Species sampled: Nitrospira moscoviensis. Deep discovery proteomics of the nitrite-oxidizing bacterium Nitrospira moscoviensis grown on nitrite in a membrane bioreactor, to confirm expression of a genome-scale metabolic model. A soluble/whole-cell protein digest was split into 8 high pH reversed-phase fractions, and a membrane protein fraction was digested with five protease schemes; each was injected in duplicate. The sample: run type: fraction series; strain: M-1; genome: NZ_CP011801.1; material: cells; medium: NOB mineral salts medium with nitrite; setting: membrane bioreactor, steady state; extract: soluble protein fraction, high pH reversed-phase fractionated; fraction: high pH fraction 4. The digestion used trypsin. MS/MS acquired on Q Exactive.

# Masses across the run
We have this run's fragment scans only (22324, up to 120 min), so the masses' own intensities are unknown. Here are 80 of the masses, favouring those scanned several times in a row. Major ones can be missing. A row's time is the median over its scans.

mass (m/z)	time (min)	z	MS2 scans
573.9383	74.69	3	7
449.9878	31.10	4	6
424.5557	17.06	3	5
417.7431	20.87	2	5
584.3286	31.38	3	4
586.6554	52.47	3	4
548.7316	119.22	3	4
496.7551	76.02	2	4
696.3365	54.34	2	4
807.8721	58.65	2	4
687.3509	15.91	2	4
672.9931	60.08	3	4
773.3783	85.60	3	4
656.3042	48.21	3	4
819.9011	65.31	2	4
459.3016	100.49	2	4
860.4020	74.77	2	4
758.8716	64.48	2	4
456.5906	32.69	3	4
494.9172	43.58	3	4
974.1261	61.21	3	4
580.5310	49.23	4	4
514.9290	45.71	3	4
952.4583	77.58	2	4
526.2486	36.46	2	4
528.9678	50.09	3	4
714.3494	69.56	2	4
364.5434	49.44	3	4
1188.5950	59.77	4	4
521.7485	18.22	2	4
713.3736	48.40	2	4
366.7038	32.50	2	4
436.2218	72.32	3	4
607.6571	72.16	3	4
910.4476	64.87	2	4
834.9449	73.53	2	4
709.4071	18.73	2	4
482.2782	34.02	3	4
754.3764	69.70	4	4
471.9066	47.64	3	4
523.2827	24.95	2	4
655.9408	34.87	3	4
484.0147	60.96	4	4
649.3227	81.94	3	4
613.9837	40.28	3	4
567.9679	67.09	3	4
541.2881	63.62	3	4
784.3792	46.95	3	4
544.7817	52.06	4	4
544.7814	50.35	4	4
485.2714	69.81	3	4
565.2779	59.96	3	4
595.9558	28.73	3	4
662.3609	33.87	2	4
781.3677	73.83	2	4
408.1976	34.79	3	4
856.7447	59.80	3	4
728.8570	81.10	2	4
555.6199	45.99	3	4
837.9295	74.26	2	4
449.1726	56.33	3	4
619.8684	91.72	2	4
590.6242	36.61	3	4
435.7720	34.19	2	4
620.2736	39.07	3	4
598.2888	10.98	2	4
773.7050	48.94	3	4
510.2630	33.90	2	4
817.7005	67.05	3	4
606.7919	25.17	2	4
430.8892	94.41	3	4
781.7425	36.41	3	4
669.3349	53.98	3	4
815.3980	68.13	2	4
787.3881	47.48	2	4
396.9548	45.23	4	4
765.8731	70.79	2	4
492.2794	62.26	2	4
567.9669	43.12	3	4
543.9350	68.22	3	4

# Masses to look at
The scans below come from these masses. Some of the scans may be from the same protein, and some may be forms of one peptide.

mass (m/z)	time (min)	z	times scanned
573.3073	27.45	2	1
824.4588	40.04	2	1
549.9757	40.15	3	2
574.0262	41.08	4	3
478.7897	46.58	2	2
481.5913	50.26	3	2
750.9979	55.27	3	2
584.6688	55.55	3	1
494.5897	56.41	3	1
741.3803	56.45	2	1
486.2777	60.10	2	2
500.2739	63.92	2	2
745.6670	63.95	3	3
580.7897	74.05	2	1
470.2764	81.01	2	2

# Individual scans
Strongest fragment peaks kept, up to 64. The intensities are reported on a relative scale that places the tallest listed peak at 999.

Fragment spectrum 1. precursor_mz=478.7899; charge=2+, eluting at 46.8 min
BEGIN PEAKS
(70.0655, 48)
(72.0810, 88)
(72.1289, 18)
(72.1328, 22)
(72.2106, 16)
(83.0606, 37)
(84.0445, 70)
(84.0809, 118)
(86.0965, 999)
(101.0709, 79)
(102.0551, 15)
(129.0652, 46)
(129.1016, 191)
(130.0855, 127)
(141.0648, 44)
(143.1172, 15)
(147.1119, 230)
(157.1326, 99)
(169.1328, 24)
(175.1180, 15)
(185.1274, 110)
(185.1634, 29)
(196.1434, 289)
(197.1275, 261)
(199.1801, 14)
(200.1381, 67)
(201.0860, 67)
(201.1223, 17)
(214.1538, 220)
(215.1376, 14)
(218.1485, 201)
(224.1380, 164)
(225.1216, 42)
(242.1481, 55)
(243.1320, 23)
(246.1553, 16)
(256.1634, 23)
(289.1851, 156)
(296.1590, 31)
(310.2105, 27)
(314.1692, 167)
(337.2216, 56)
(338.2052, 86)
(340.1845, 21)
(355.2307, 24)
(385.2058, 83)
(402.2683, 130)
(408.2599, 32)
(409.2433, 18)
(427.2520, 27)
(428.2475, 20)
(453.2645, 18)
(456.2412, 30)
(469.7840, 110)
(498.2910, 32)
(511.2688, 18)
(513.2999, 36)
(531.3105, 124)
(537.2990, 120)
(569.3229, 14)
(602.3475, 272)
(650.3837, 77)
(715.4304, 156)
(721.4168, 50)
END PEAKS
Sequence: QLLAELAAK
Reliability: 0.99
From: Pyruvate:ferredoxin oxidoreductase, beta subunit (porB, A0A0K2G8G1)
Matched peaks:
- 84.0445: immonium E-H2O
- 84.0809: immonium K-NH3
- 86.0965: immonium L/I
- 101.0709: a(1)
- 102.0551: immonium E
- 129.1016: y(1)-H2O
- 130.0855: y(1)-NH3
- 147.1119: y(1)
- 157.1326: internal LA-CO
- 185.1274: internal LA
- 200.1381: y(2)-H2O
- 201.0860: internal AE
- 201.1223: y(2)-NH3
- 214.1538: a(2)
- 215.1376: internal EL-CO
- 218.1485: y(2)
- 224.1380: b(2)-H2O
- 225.1216: b(2)-NH3
- 242.1481: b(2)
- 243.1320: internal EL
- 256.1634: internal LAA
- 289.1851: y(3)
- 296.1590: internal LAE-H2O
- 314.1692: internal LAE
- 337.2216: b(3)-H2O
- 338.2052: b(3)-NH3
- 355.2307: b(3)
- 385.2058: internal AELA
- 402.2683: y(4)
- 408.2599: b(4)-H2O
- 409.2433: b(4)-NH3
- 427.2520: internal LLAE
- 469.7840: precursor-H2O^2+
- 513.2999: y(5)-H2O
- 531.3105: y(5)
- 537.2990: b(5)-H2O
- 602.3475: y(6)
- 650.3837: b(6)-H2O
- 715.4304: y(7)
- 721.4168: b(7)-H2O

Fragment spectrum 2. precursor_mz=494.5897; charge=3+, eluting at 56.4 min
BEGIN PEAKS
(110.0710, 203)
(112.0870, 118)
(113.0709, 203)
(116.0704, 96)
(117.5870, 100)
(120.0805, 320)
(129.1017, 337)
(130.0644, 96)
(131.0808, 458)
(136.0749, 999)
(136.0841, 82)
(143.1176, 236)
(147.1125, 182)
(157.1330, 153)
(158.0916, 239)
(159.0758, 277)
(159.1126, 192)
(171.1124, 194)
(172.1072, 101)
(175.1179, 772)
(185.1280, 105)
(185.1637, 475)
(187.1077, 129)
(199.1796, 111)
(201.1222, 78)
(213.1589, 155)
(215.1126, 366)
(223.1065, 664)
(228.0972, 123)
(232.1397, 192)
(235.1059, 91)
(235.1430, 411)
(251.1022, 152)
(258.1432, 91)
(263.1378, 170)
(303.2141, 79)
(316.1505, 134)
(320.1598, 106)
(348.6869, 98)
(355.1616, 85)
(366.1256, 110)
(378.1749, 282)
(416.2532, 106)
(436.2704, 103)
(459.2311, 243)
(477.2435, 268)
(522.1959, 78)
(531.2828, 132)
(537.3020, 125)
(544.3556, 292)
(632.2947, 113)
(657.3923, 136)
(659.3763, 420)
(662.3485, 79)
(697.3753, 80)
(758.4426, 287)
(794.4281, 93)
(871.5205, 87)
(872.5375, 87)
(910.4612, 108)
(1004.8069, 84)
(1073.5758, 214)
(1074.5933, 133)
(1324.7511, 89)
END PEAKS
Sequence: ASSYSDLVDQLRK
Reliability: 0.99
From: Putative ABC transporter, auxiliary component, ATP-dependent toluene efflux transporter (NITMOv2_0724, A0A0K2G898)
Matched peaks:
- 112.0870: immonium R-NH3
- 129.1017: y(1)-H2O
- 131.0808: a(2)
- 136.0749: immonium Y
- 147.1125: y(1)
- 159.0758: b(2)
- 228.0972: b(3)-H2O
- 303.2141: y(2)
- 316.1505: internal SDL
- 366.1256: internal YSD
- 436.2704: y(7)^2+
- 537.3020: y(9)^2+
- 544.3556: y(4)
- 659.3763: y(5)
- 662.3485: y(11)^2+
- 758.4426: y(6)
- 871.5205: y(7)
- 1073.5758: y(9)

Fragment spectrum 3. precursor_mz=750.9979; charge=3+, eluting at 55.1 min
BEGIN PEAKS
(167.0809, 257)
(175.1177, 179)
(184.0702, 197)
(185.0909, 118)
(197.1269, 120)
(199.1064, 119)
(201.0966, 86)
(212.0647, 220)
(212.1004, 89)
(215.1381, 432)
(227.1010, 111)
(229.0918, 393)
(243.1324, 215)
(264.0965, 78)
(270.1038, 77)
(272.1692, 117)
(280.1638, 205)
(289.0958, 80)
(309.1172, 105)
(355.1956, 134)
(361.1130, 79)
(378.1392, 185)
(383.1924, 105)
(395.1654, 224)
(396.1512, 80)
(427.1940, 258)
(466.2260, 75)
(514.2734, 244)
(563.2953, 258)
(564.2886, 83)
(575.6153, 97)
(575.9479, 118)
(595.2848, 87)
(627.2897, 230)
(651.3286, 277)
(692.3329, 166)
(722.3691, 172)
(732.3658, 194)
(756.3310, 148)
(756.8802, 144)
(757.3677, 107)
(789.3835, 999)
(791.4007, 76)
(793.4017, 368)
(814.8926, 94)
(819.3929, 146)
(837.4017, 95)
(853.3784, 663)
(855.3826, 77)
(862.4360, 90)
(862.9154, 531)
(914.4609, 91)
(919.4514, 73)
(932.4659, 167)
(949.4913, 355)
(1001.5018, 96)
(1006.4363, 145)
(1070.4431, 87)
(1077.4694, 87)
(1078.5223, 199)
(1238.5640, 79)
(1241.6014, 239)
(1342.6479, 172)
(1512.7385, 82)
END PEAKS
Sequence: ELIEQHSLC[+57.0215]AGC[+57.0215]PESM[+15.9949]AFR
Reliability: 0.90
From: Pyruvate:ferredoxin oxidoreductase, beta subunit (porB, A0A0K2G8G1)
Matched peaks:
- 175.1177: y(1)
- 215.1381: a(2)
- 243.1324: b(2)
- 289.0958: internal C[+57.0215]AG
- 395.1654: internal EQH
- 427.1940: y(7)^2+
- 627.2897: y(5)
- 692.3329: y(6)-CH4SO
- 732.3658: b(6)-H2O
- 756.3310: y(6)
- 789.3835: y(7)-CH4SO
- 819.3929: b(7)-H2O
- 837.4017: b(7)
- 853.3784: y(7)
- 932.4659: b(8)-H2O
- 1006.4363: y(9)-CH4SO
- 1070.4431: y(9)
- 1077.4694: y(10)-CH4SO
- 1238.5640: b(11)

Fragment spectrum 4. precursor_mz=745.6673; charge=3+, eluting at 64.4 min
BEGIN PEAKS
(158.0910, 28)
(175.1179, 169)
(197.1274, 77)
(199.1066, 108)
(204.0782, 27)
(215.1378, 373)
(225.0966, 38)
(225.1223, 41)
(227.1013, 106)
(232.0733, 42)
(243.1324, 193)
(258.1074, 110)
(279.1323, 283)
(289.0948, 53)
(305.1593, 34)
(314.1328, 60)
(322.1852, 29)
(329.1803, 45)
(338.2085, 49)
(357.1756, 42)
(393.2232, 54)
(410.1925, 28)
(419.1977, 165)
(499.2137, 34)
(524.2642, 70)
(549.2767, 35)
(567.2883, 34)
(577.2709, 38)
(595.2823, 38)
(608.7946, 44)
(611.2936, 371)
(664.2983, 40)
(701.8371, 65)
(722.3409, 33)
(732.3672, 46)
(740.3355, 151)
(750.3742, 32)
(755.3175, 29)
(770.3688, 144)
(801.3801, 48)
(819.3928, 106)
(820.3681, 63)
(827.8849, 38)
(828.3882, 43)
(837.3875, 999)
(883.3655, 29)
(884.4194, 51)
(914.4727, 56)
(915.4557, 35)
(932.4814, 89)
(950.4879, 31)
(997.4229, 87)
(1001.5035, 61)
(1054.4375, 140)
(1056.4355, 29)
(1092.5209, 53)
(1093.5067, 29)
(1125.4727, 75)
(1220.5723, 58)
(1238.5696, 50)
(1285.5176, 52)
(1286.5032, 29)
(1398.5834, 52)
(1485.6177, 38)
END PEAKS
Compared with scan 3, the neutral mass is about 15.99 Da lighter. The peaks in common include scan 3's b(2), b(11) and y(1). Shifted by that mass, divided by the ion's charge: scan 3's y(5) to 611.2936, y(6) to 740.3355, y(7) to 837.3875, y(7)^2+ to 419.1977, y(9) to 1054.4375.
Sequence: ELIEQHSLC[+57.0215]AGC[+57.0215]PESMAFR
Reliability: 0.99
From: Pyruvate:ferredoxin oxidoreductase, beta subunit (porB, A0A0K2G8G1)
Matched peaks:
- 158.0910: y(1)-NH3
- 175.1179: y(1)
- 199.1066: internal PE-CO
- 204.0782: internal C[+57.0215]A-CO
- 215.1378: a(2)
- 225.0966: internal HS
- 225.1223: b(2)-H2O
- 227.1013: internal PE
- 232.0733: internal C[+57.0215]A
- 243.1324: b(2)
- 258.1074: internal EQ
- 289.0948: internal C[+57.0215]AG
- 305.1593: y(2)-NH3
- 314.1328: internal PES
- 322.1852: y(2)
- 338.2085: b(3)-H2O
- 393.2232: y(3)
- 410.1925: y(7)-H2O^2+
- 419.1977: y(7)^2+
- 499.2137: y(8)^2+
- 524.2642: y(4)
- 611.2936: y(5)
- 732.3672: b(6)-H2O
- 740.3355: y(6)
- 750.3742: b(6)
- 819.3928: b(7)-H2O
- 837.3875: y(7)
- 932.4814: b(8)-H2O
- 950.4879: b(8)
- 997.4229: y(8)
- 1054.4375: y(9)
- 1125.4727: y(10)
- 1220.5723: b(11)-H2O
- 1238.5696: b(11)
- 1398.5834: y(12)
- 1485.6177: y(13)

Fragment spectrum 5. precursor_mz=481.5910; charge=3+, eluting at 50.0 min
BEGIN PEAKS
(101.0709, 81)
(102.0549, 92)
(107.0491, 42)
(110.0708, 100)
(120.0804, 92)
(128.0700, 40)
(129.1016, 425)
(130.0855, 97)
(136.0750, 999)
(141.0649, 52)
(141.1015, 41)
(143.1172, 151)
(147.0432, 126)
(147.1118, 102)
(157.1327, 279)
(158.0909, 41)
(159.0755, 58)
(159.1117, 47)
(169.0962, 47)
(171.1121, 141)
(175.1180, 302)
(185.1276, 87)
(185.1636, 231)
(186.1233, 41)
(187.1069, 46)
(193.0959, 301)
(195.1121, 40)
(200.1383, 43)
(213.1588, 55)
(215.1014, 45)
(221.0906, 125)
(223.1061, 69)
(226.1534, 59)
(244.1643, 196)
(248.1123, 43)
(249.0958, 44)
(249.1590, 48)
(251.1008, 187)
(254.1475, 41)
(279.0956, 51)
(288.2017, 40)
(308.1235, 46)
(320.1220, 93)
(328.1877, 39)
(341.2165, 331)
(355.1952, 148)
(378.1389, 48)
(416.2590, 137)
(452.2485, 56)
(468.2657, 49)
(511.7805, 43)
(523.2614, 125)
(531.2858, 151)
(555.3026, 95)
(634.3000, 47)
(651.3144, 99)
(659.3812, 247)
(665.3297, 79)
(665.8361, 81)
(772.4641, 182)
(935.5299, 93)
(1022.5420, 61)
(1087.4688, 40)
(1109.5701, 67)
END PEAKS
Sequence: IGYSSYLKDQIR
Reliability: 0.99
From: Uncharacterized protein (NITMOv2_4858, A0A0K2GJV9)
Matched peaks:
- 101.0709: immonium Q
- 136.0750: immonium Y
- 143.1172: a(2)
- 158.0909: y(1)-NH3
- 171.1121: b(2)
- 175.1180: y(1)
- 288.2017: y(2)
- 308.1235: internal GYS
- 416.2590: y(3)
- 468.2657: y(7)^2+
- 511.7805: y(8)^2+
- 531.2858: y(4)
- 555.3026: y(9)^2+
- 659.3812: y(5)
- 772.4641: y(6)
- 935.5299: y(7)

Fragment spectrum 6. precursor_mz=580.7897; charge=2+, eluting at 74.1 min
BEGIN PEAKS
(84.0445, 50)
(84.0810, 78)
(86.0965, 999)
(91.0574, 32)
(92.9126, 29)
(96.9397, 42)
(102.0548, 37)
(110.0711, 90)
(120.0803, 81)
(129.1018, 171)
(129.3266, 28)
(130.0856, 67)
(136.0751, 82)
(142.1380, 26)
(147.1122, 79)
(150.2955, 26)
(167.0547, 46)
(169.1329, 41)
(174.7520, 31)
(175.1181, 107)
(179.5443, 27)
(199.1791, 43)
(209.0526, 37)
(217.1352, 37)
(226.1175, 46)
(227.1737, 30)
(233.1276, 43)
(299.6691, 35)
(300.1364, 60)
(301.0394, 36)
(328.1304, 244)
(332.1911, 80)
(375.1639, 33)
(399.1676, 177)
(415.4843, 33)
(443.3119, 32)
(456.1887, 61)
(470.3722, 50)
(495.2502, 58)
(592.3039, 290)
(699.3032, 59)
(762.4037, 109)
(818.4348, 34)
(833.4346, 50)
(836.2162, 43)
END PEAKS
Sequence: C[+39.9949]ALAGLPYGGAK
Reliability: 0.70
From: Glutamate dehydrogenase (gdhA, A0A0K2G876), if the peptide is right
Matched peaks:
- 84.0810: immonium K-NH3
- 86.0965: immonium L/I
- 129.1018: y(1)-H2O
- 130.0856: y(1)-NH3
- 136.0751: immonium Y
- 147.1122: y(1)
- 300.1364: a(3)
- 328.1304: b(3)
- 332.1911: y(4)
- 375.1639: internal PYGG
- 399.1676: b(4)
- 456.1887: b(5)
- 495.2502: y(5)
- 592.3039: y(6)
- 762.4037: y(8)

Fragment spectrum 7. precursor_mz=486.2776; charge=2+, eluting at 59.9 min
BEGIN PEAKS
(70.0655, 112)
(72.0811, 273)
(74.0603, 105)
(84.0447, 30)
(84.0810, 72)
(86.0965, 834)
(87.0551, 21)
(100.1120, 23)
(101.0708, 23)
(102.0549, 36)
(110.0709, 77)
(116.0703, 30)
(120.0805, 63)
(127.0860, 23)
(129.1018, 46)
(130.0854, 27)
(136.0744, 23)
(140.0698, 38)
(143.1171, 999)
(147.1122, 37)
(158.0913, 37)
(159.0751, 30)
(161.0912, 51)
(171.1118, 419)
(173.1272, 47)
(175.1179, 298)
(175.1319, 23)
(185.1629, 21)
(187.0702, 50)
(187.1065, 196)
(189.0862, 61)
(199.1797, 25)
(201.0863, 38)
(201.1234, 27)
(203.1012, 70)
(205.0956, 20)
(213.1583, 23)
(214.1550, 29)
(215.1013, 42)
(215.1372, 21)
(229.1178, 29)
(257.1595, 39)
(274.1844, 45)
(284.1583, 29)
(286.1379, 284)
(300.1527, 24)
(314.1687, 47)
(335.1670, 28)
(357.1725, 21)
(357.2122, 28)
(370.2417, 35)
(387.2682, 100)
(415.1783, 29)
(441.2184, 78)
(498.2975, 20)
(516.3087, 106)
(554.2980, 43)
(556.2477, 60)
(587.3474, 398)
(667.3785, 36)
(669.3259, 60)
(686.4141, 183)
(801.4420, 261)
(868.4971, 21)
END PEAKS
Sequence: GLDVAELVR
Reliability: 0.99
From: Glutamate dehydrogenase (gdhA, A0A0K2G876)
Matched peaks:
- 72.0811: immonium V
- 84.0447: immonium E-H2O
- 86.0965: immonium L/I
- 102.0549: immonium E
- 143.1171: a(2)
- 158.0913: y(1)-NH3
- 171.1118: b(2)
- 175.1179: y(1)
- 185.1629: internal LV-CO
- 187.1065: internal DV-CO
- 201.0863: internal AE
- 201.1234: internal LD-CO
- 213.1583: internal LV
- 215.1013: internal DV
- 229.1178: internal LD
- 257.1595: y(2)-NH3
- 274.1844: y(2)
- 286.1379: b(3)
- 300.1527: internal VAE
- 314.1687: internal AEL
- 370.2417: y(3)-NH3
- 387.2682: y(3)
- 415.1783: internal DVAE
- 498.2975: y(4)-H2O
- 516.3087: y(4)
- 587.3474: y(5)
- 686.4141: y(6)
- 801.4420: y(7)

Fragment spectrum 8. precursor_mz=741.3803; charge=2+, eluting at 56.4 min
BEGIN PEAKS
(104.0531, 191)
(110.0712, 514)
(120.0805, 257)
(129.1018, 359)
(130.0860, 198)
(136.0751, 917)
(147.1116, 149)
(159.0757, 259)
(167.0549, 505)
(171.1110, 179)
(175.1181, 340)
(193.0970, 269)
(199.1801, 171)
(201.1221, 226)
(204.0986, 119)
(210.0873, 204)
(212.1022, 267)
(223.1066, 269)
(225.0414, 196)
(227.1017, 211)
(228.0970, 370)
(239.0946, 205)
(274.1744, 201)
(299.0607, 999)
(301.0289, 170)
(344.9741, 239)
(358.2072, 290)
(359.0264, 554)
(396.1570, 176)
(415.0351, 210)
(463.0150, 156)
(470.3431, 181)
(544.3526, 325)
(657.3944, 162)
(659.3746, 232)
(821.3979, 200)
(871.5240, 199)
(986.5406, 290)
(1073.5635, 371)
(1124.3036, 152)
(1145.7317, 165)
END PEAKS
Same neutral mass as scan 2, at another charge and at about the same time. The peaks in common include scan 2's b(2), y(1), y(4), y(5) and y(7).
Sequence: ASSYSDLVDQLRK
Reliability: 0.90
From: Putative ABC transporter, auxiliary component, ATP-dependent toluene efflux transporter (NITMOv2_0724, A0A0K2G898)
Matched peaks:
- 129.1018: y(1)-H2O
- 130.0860: y(1)-NH3
- 136.0751: immonium Y
- 147.1116: y(1)
- 159.0757: b(2)
- 228.0970: b(3)-H2O
- 544.3526: y(4)
- 659.3746: y(5)
- 871.5240: y(7)
- 986.5406: y(8)

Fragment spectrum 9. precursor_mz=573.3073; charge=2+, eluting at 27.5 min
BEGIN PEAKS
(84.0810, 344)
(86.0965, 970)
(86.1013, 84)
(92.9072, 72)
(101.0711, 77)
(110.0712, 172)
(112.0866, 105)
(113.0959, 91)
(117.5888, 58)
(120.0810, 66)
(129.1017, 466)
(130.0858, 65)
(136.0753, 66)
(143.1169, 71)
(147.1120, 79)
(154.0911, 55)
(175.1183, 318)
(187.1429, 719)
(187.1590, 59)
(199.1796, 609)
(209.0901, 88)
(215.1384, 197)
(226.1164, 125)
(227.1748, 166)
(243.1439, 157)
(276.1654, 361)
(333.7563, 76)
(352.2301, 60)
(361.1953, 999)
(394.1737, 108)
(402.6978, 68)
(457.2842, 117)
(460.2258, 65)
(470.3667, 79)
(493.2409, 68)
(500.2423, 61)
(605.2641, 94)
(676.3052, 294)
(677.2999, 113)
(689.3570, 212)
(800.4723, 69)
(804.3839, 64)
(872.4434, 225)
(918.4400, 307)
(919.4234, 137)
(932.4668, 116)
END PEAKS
Sequence: LINKAEDWR with an M+1 precursor
Reliability: 0.99
From: Putative ABC transporter, auxiliary component, ATP-dependent toluene efflux transporter (NITMOv2_0724, A0A0K2G898)
Matched peaks:
- 84.0810: immonium K-NH3
- 86.0965: immonium L/I
- 112.0866: immonium R-NH3
- 175.1183: y(1)
- 199.1796: a(2)
- 227.1748: b(2)
- 243.1439: internal NK
- 361.1953: y(2)
- 402.6978: y(6)^2+
- 605.2641: y(4)
- 676.3052: y(5)
- 804.3839: y(6)
- 918.4400: y(7)

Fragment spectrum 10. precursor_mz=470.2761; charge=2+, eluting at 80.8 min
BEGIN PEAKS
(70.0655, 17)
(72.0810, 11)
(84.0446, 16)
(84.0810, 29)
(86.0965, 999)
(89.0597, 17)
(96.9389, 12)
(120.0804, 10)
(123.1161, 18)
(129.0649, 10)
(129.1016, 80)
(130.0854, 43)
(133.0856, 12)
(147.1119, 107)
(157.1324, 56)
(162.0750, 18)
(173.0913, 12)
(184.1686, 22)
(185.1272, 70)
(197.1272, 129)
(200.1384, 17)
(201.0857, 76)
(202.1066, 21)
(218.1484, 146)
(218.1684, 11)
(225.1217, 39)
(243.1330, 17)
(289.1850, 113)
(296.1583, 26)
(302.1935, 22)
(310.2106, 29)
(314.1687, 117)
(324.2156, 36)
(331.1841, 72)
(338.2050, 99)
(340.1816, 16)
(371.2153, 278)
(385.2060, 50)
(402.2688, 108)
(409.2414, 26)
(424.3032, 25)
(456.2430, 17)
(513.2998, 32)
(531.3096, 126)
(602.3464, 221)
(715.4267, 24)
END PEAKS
Relative to scan 1, the neutral mass is about 17.03 Da lighter. The peaks in common include scan 1's y(1), y(2), y(3), y(4), y(5), y(6) and y(7). Shifted by that mass: scan 1's b(2) to 225.1217, b(3) to 338.2050.
Sequence: [-17.0265]-QLLAELAAK
Reliability: 0.99
From: Pyruvate:ferredoxin oxidoreductase, beta subunit (porB, A0A0K2G8G1)
Matched peaks:
- 84.0446: a(1)
- 84.0810: immonium K-NH3
- 86.0965: immonium L/I
- 129.1016: y(1)-H2O
- 130.0854: y(1)-NH3
- 147.1119: y(1)
- 157.1324: internal LA-CO
- 173.0913: internal AE-CO
- 185.1272: internal LA
- 197.1272: a(2)
- 200.1384: y(2)-H2O
- 201.0857: internal AE
- 218.1484: y(2)
- 225.1217: b(2)
- 243.1330: internal EL
- 289.1850: y(3)
- 296.1583: internal LAE-H2O
- 310.2106: a(3)
- 314.1687: internal LAE
- 338.2050: b(3)
- 385.2060: internal AELA
- 402.2688: y(4)
- 409.2414: b(4)
- 513.2998: y(5)-H2O
- 531.3096: y(5)
- 602.3464: y(6)
- 715.4267: y(7)

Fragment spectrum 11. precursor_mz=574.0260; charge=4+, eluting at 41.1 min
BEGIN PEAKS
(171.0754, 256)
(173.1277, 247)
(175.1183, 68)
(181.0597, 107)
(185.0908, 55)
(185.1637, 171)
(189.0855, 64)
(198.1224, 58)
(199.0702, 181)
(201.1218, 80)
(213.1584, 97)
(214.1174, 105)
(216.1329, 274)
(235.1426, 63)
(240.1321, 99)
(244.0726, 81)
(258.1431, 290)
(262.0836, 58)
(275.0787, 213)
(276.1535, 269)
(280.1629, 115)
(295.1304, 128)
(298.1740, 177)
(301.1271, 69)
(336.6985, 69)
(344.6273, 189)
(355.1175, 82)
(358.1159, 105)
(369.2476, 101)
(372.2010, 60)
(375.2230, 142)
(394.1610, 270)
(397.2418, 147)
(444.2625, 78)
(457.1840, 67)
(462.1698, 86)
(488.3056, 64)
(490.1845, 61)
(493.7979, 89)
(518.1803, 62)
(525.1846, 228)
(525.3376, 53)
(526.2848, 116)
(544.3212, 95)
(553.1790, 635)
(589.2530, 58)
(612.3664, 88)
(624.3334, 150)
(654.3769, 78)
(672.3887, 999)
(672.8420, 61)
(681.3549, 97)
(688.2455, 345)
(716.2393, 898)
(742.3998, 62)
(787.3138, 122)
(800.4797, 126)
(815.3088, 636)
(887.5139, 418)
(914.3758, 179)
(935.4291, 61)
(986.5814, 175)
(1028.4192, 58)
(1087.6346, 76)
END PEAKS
Sequence: ESGC[+57.0215]HYVVNC[+57.0215]TVSKPSLVEK
Reliability: 0.99
From: Pyruvate:ferredoxin oxidoreductase, beta subunit (porB, A0A0K2G8G1)
Matched peaks:
- 173.1277: internal TV-CO
- 185.0908: internal PS
- 185.1637: internal LV-CO
- 189.0855: a(2)
- 198.1224: internal SK-H2O
- 199.0702: b(2)-H2O
- 201.1218: internal TV
- 213.1584: internal LV
- 214.1174: internal VN
- 216.1329: internal SK
- 244.0726: internal C[+57.0215]T-H2O
- 258.1431: y(2)-H2O
- 262.0836: internal C[+57.0215]T
- 275.0787: internal NC[+57.0215]
- 276.1535: y(2)
- 280.1629: internal PSL-H2O
- 298.1740: internal PSL
- 301.1271: internal HY
- 336.6985: y(6)^2+
- 355.1175: internal GC[+57.0215]H
- 375.2230: y(3)
- 397.2418: internal PSLV
- 444.2625: y(8)^2+
- 488.3056: y(4)
- 493.7979: y(9)^2+
- 518.1803: internal GC[+57.0215]HY
- 526.2848: internal PSLVE
- 544.3212: y(10)^2+
- 553.1790: b(5)-H2O
- 624.3334: y(11)^2+
- 654.3769: y(6)-H2O
- 672.3887: y(6)
- 672.8420: y(12)-NH3^2+
- 681.3549: y(12)^2+
- 716.2393: b(6)-H2O
- 800.4797: y(7)
- 815.3088: b(7)-H2O
- 887.5139: y(8)
- 914.3758: b(8)-H2O
- 986.5814: y(9)
- 1028.4192: b(9)-H2O
- 1087.6346: y(10)

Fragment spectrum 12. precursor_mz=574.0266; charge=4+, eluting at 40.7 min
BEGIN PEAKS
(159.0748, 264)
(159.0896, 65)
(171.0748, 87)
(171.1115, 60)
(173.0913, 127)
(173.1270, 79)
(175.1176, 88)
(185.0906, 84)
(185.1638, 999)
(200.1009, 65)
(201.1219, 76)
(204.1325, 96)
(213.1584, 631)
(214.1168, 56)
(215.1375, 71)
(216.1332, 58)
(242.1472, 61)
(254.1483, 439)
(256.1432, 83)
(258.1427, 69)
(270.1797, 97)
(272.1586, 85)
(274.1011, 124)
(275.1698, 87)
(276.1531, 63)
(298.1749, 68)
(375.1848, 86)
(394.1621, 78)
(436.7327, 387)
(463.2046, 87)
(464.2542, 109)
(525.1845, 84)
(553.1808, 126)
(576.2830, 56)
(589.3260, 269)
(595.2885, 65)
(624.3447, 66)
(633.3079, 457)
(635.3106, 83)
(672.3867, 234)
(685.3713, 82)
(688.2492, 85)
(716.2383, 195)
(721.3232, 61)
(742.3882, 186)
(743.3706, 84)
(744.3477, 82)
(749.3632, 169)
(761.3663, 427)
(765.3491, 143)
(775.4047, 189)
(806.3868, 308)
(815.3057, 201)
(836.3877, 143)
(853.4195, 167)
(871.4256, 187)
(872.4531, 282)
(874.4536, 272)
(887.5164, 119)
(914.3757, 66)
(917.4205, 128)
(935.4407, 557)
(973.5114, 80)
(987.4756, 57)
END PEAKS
The same precursor as scan 11 and at about the same time. Recurring here: that scan's y(2), y(6) and y(8).
Sequence: ESGC[+57.0215]HYVVNC[+57.0215]TVSKPSLVEK
Reliability: 0.90
From: Pyruvate:ferredoxin oxidoreductase, beta subunit (porB, A0A0K2G8G1)
Matched peaks:
- 258.1427: y(2)-H2O
- 274.1011: b(3)
- 276.1531: y(2)
- 553.1808: b(5)-H2O
- 672.3867: y(6)
- 716.2383: b(6)-H2O
- 815.3057: b(7)-H2O
- 887.5164: y(8)
- 914.3757: b(8)-H2O

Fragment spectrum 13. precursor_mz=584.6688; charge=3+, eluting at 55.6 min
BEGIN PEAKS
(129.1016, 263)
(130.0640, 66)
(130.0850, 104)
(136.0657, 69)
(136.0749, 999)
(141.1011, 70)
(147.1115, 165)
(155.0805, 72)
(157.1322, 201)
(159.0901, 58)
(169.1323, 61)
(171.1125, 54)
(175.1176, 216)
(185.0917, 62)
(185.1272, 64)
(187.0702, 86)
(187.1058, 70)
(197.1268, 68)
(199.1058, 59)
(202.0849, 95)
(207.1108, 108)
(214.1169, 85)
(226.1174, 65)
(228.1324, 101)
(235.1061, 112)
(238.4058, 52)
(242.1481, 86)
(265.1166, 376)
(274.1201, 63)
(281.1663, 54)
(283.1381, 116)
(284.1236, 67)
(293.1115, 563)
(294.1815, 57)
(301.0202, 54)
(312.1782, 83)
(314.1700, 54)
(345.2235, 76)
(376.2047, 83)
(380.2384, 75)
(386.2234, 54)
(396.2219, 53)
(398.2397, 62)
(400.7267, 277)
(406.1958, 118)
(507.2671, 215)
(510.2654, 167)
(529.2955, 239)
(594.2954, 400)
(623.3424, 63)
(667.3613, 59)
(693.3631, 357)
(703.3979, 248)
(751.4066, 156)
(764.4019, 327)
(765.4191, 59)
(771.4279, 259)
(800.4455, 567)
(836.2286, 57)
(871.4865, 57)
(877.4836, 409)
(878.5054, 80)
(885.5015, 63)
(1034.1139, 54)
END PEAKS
Sequence: unknown

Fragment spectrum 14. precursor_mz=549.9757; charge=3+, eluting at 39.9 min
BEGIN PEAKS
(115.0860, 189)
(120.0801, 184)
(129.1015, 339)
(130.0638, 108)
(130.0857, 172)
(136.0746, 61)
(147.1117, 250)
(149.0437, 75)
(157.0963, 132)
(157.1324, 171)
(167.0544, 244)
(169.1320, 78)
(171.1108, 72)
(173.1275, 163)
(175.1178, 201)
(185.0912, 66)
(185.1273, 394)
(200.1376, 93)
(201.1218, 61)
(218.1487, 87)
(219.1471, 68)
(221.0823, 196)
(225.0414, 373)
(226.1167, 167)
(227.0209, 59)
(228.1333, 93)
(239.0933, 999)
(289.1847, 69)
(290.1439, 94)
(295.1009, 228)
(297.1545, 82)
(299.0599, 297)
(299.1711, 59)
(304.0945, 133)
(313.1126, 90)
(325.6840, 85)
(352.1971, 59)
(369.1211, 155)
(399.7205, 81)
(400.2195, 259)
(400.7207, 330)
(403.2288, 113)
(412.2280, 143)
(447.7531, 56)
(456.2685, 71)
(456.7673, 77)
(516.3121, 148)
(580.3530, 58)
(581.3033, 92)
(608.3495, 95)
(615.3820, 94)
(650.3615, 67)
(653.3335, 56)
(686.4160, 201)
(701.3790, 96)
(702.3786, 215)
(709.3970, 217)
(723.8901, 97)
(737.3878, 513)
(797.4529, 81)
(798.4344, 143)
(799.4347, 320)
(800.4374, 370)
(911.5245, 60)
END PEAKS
Sequence: SPARPVEPQAVLNAAK
Reliability: 0.99
From: Chromosomal replication initiator protein DnaA (dnaA, A0A0K2G696)
Matched peaks:
- 129.1015: y(1)-H2O
- 130.0857: y(1)-NH3
- 147.1117: y(1)
- 157.0963: a(2)
- 185.0912: b(2)
- 200.1376: y(2)-H2O
- 201.1218: y(2)-NH3
- 218.1487: y(2)
- 228.1333: a(3)
- 289.1847: y(3)
- 297.1545: internal PQA
- 299.1711: internal QAV
- 403.2288: y(4)
- 412.2280: b(4)
- 447.7531: y(9)-NH3^2+
- 456.2685: y(9)^2+
- 456.7673: y(9)^2+ iso1
- 516.3121: y(5)
- 580.3530: a(6)
- 608.3495: b(6)
- 615.3820: y(6)
- 650.3615: internal PARPVE
- 686.4160: y(7)
- 709.3970: a(7)
- 737.3878: b(7)
- 797.4529: y(8)-NH3
- 911.5245: y(9)

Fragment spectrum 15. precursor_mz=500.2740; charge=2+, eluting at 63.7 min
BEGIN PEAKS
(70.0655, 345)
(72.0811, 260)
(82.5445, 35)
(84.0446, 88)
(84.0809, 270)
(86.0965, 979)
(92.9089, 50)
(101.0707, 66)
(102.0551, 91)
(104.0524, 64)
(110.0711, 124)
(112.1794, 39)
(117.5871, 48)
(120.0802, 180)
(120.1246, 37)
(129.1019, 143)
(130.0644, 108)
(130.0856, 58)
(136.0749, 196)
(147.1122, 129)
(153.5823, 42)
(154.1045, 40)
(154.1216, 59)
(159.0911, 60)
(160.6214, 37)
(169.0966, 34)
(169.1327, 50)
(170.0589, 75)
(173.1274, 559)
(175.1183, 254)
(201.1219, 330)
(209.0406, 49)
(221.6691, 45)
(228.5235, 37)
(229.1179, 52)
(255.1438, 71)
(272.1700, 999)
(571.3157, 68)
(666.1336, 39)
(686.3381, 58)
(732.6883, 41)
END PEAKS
Sequence: SLLDLADPR
Reliability: 0.98
From: ABC transporter, periplasmic binding component, putative Fe3+ transport system (NITMOv2_0915, A0A0K2G903)
Matched peaks:
- 70.0655: immonium P
- 86.0965: immonium L/I
- 173.1274: a(2)
- 175.1183: y(1)
- 201.1219: b(2)
- 229.1179: internal LD
- 255.1438: y(2)-NH3
- 272.1700: y(2)
- 571.3157: y(5)
- 686.3381: y(6)

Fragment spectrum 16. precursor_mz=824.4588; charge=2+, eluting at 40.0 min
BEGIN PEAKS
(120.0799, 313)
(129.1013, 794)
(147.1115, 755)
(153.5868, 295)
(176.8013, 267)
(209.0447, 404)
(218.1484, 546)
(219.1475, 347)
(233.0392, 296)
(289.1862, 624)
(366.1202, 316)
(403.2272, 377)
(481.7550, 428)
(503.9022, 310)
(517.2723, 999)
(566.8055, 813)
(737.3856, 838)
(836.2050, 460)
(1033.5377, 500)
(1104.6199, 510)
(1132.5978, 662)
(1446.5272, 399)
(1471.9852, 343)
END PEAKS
The same neutral mass as scan 14, at another charge and at about the same time. Shared peaks include that scan's b(7), y(1), y(2), y(3) and y(4).
Sequence: SPARPVEPQAVLNAAK
Reliability: 0.99
From: Chromosomal replication initiator protein DnaA (dnaA, A0A0K2G696)
Matched peaks:
- 129.1013: y(1)-H2O
- 147.1115: y(1)
- 218.1484: y(2)
- 289.1862: y(3)
- 403.2272: y(4)
- 481.7550: b(9)^2+
- 517.2723: b(10)^2+
- 566.8055: b(11)^2+
- 737.3856: b(7)
- 1033.5377: b(10)
- 1132.5978: b(11)

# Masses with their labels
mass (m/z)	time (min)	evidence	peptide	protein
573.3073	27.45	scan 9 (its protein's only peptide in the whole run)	LINKAEDWR with an M+1 precursor	Putative ABC transporter, auxiliary component, ATP-dependent toluene efflux transporter (A0A0K2G898) (rests on one peptide)
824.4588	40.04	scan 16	SPARPVEPQAVLNAAK	dnaA
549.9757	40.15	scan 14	SPARPVEPQAVLNAAK	dnaA
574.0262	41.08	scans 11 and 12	ESGC[+57.0215]HYVVNC[+57.0215]TVSKPSLVEK	porB
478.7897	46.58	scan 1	QLLAELAAK	porB
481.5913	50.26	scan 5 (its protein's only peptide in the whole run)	IGYSSYLKDQIR	Uncharacterized protein (A0A0K2GJV9) (rests on one peptide)
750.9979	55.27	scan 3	ELIEQHSLC[+57.0215]AGC[+57.0215]PESM[+15.9949]AFR	porB
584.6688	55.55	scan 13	unknown	-
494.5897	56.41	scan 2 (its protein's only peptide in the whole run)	ASSYSDLVDQLRK	Putative ABC transporter, auxiliary component, ATP-dependent toluene efflux transporter (A0A0K2G898) (rests on one peptide)
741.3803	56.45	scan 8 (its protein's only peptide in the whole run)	ASSYSDLVDQLRK	Putative ABC transporter, auxiliary component, ATP-dependent toluene efflux transporter (A0A0K2G898) (rests on one peptide)
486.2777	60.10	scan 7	GLDVAELVR	gdhA
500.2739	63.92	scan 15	SLLDLADPR	ABC transporter, periplasmic binding component, putative Fe3+ transport system (A0A0K2G903)
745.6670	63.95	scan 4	ELIEQHSLC[+57.0215]AGC[+57.0215]PESMAFR	porB
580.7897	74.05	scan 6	C[+39.9949]ALAGLPYGGAK (uncertain)	gdhA, if the peptide is right
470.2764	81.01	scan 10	[-17.0265]-QLLAELAAK	porB

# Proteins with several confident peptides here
- Scans 1, 3, 4, 10, 11 and 12: 3 peptides of Pyruvate:ferredoxin oxidoreductase, beta subunit (porB, A0A0K2G8G1). These scans cover residues 44-62, 198-217 and 277-285 of its 302 residues.
- Scans 2, 8 and 9: 2 peptides of Putative ABC transporter, auxiliary component, ATP-dependent toluene efflux transporter (NITMOv2_0724, A0A0K2G898). These scans cover residues 165-173 and 198-210 of its 220 residues.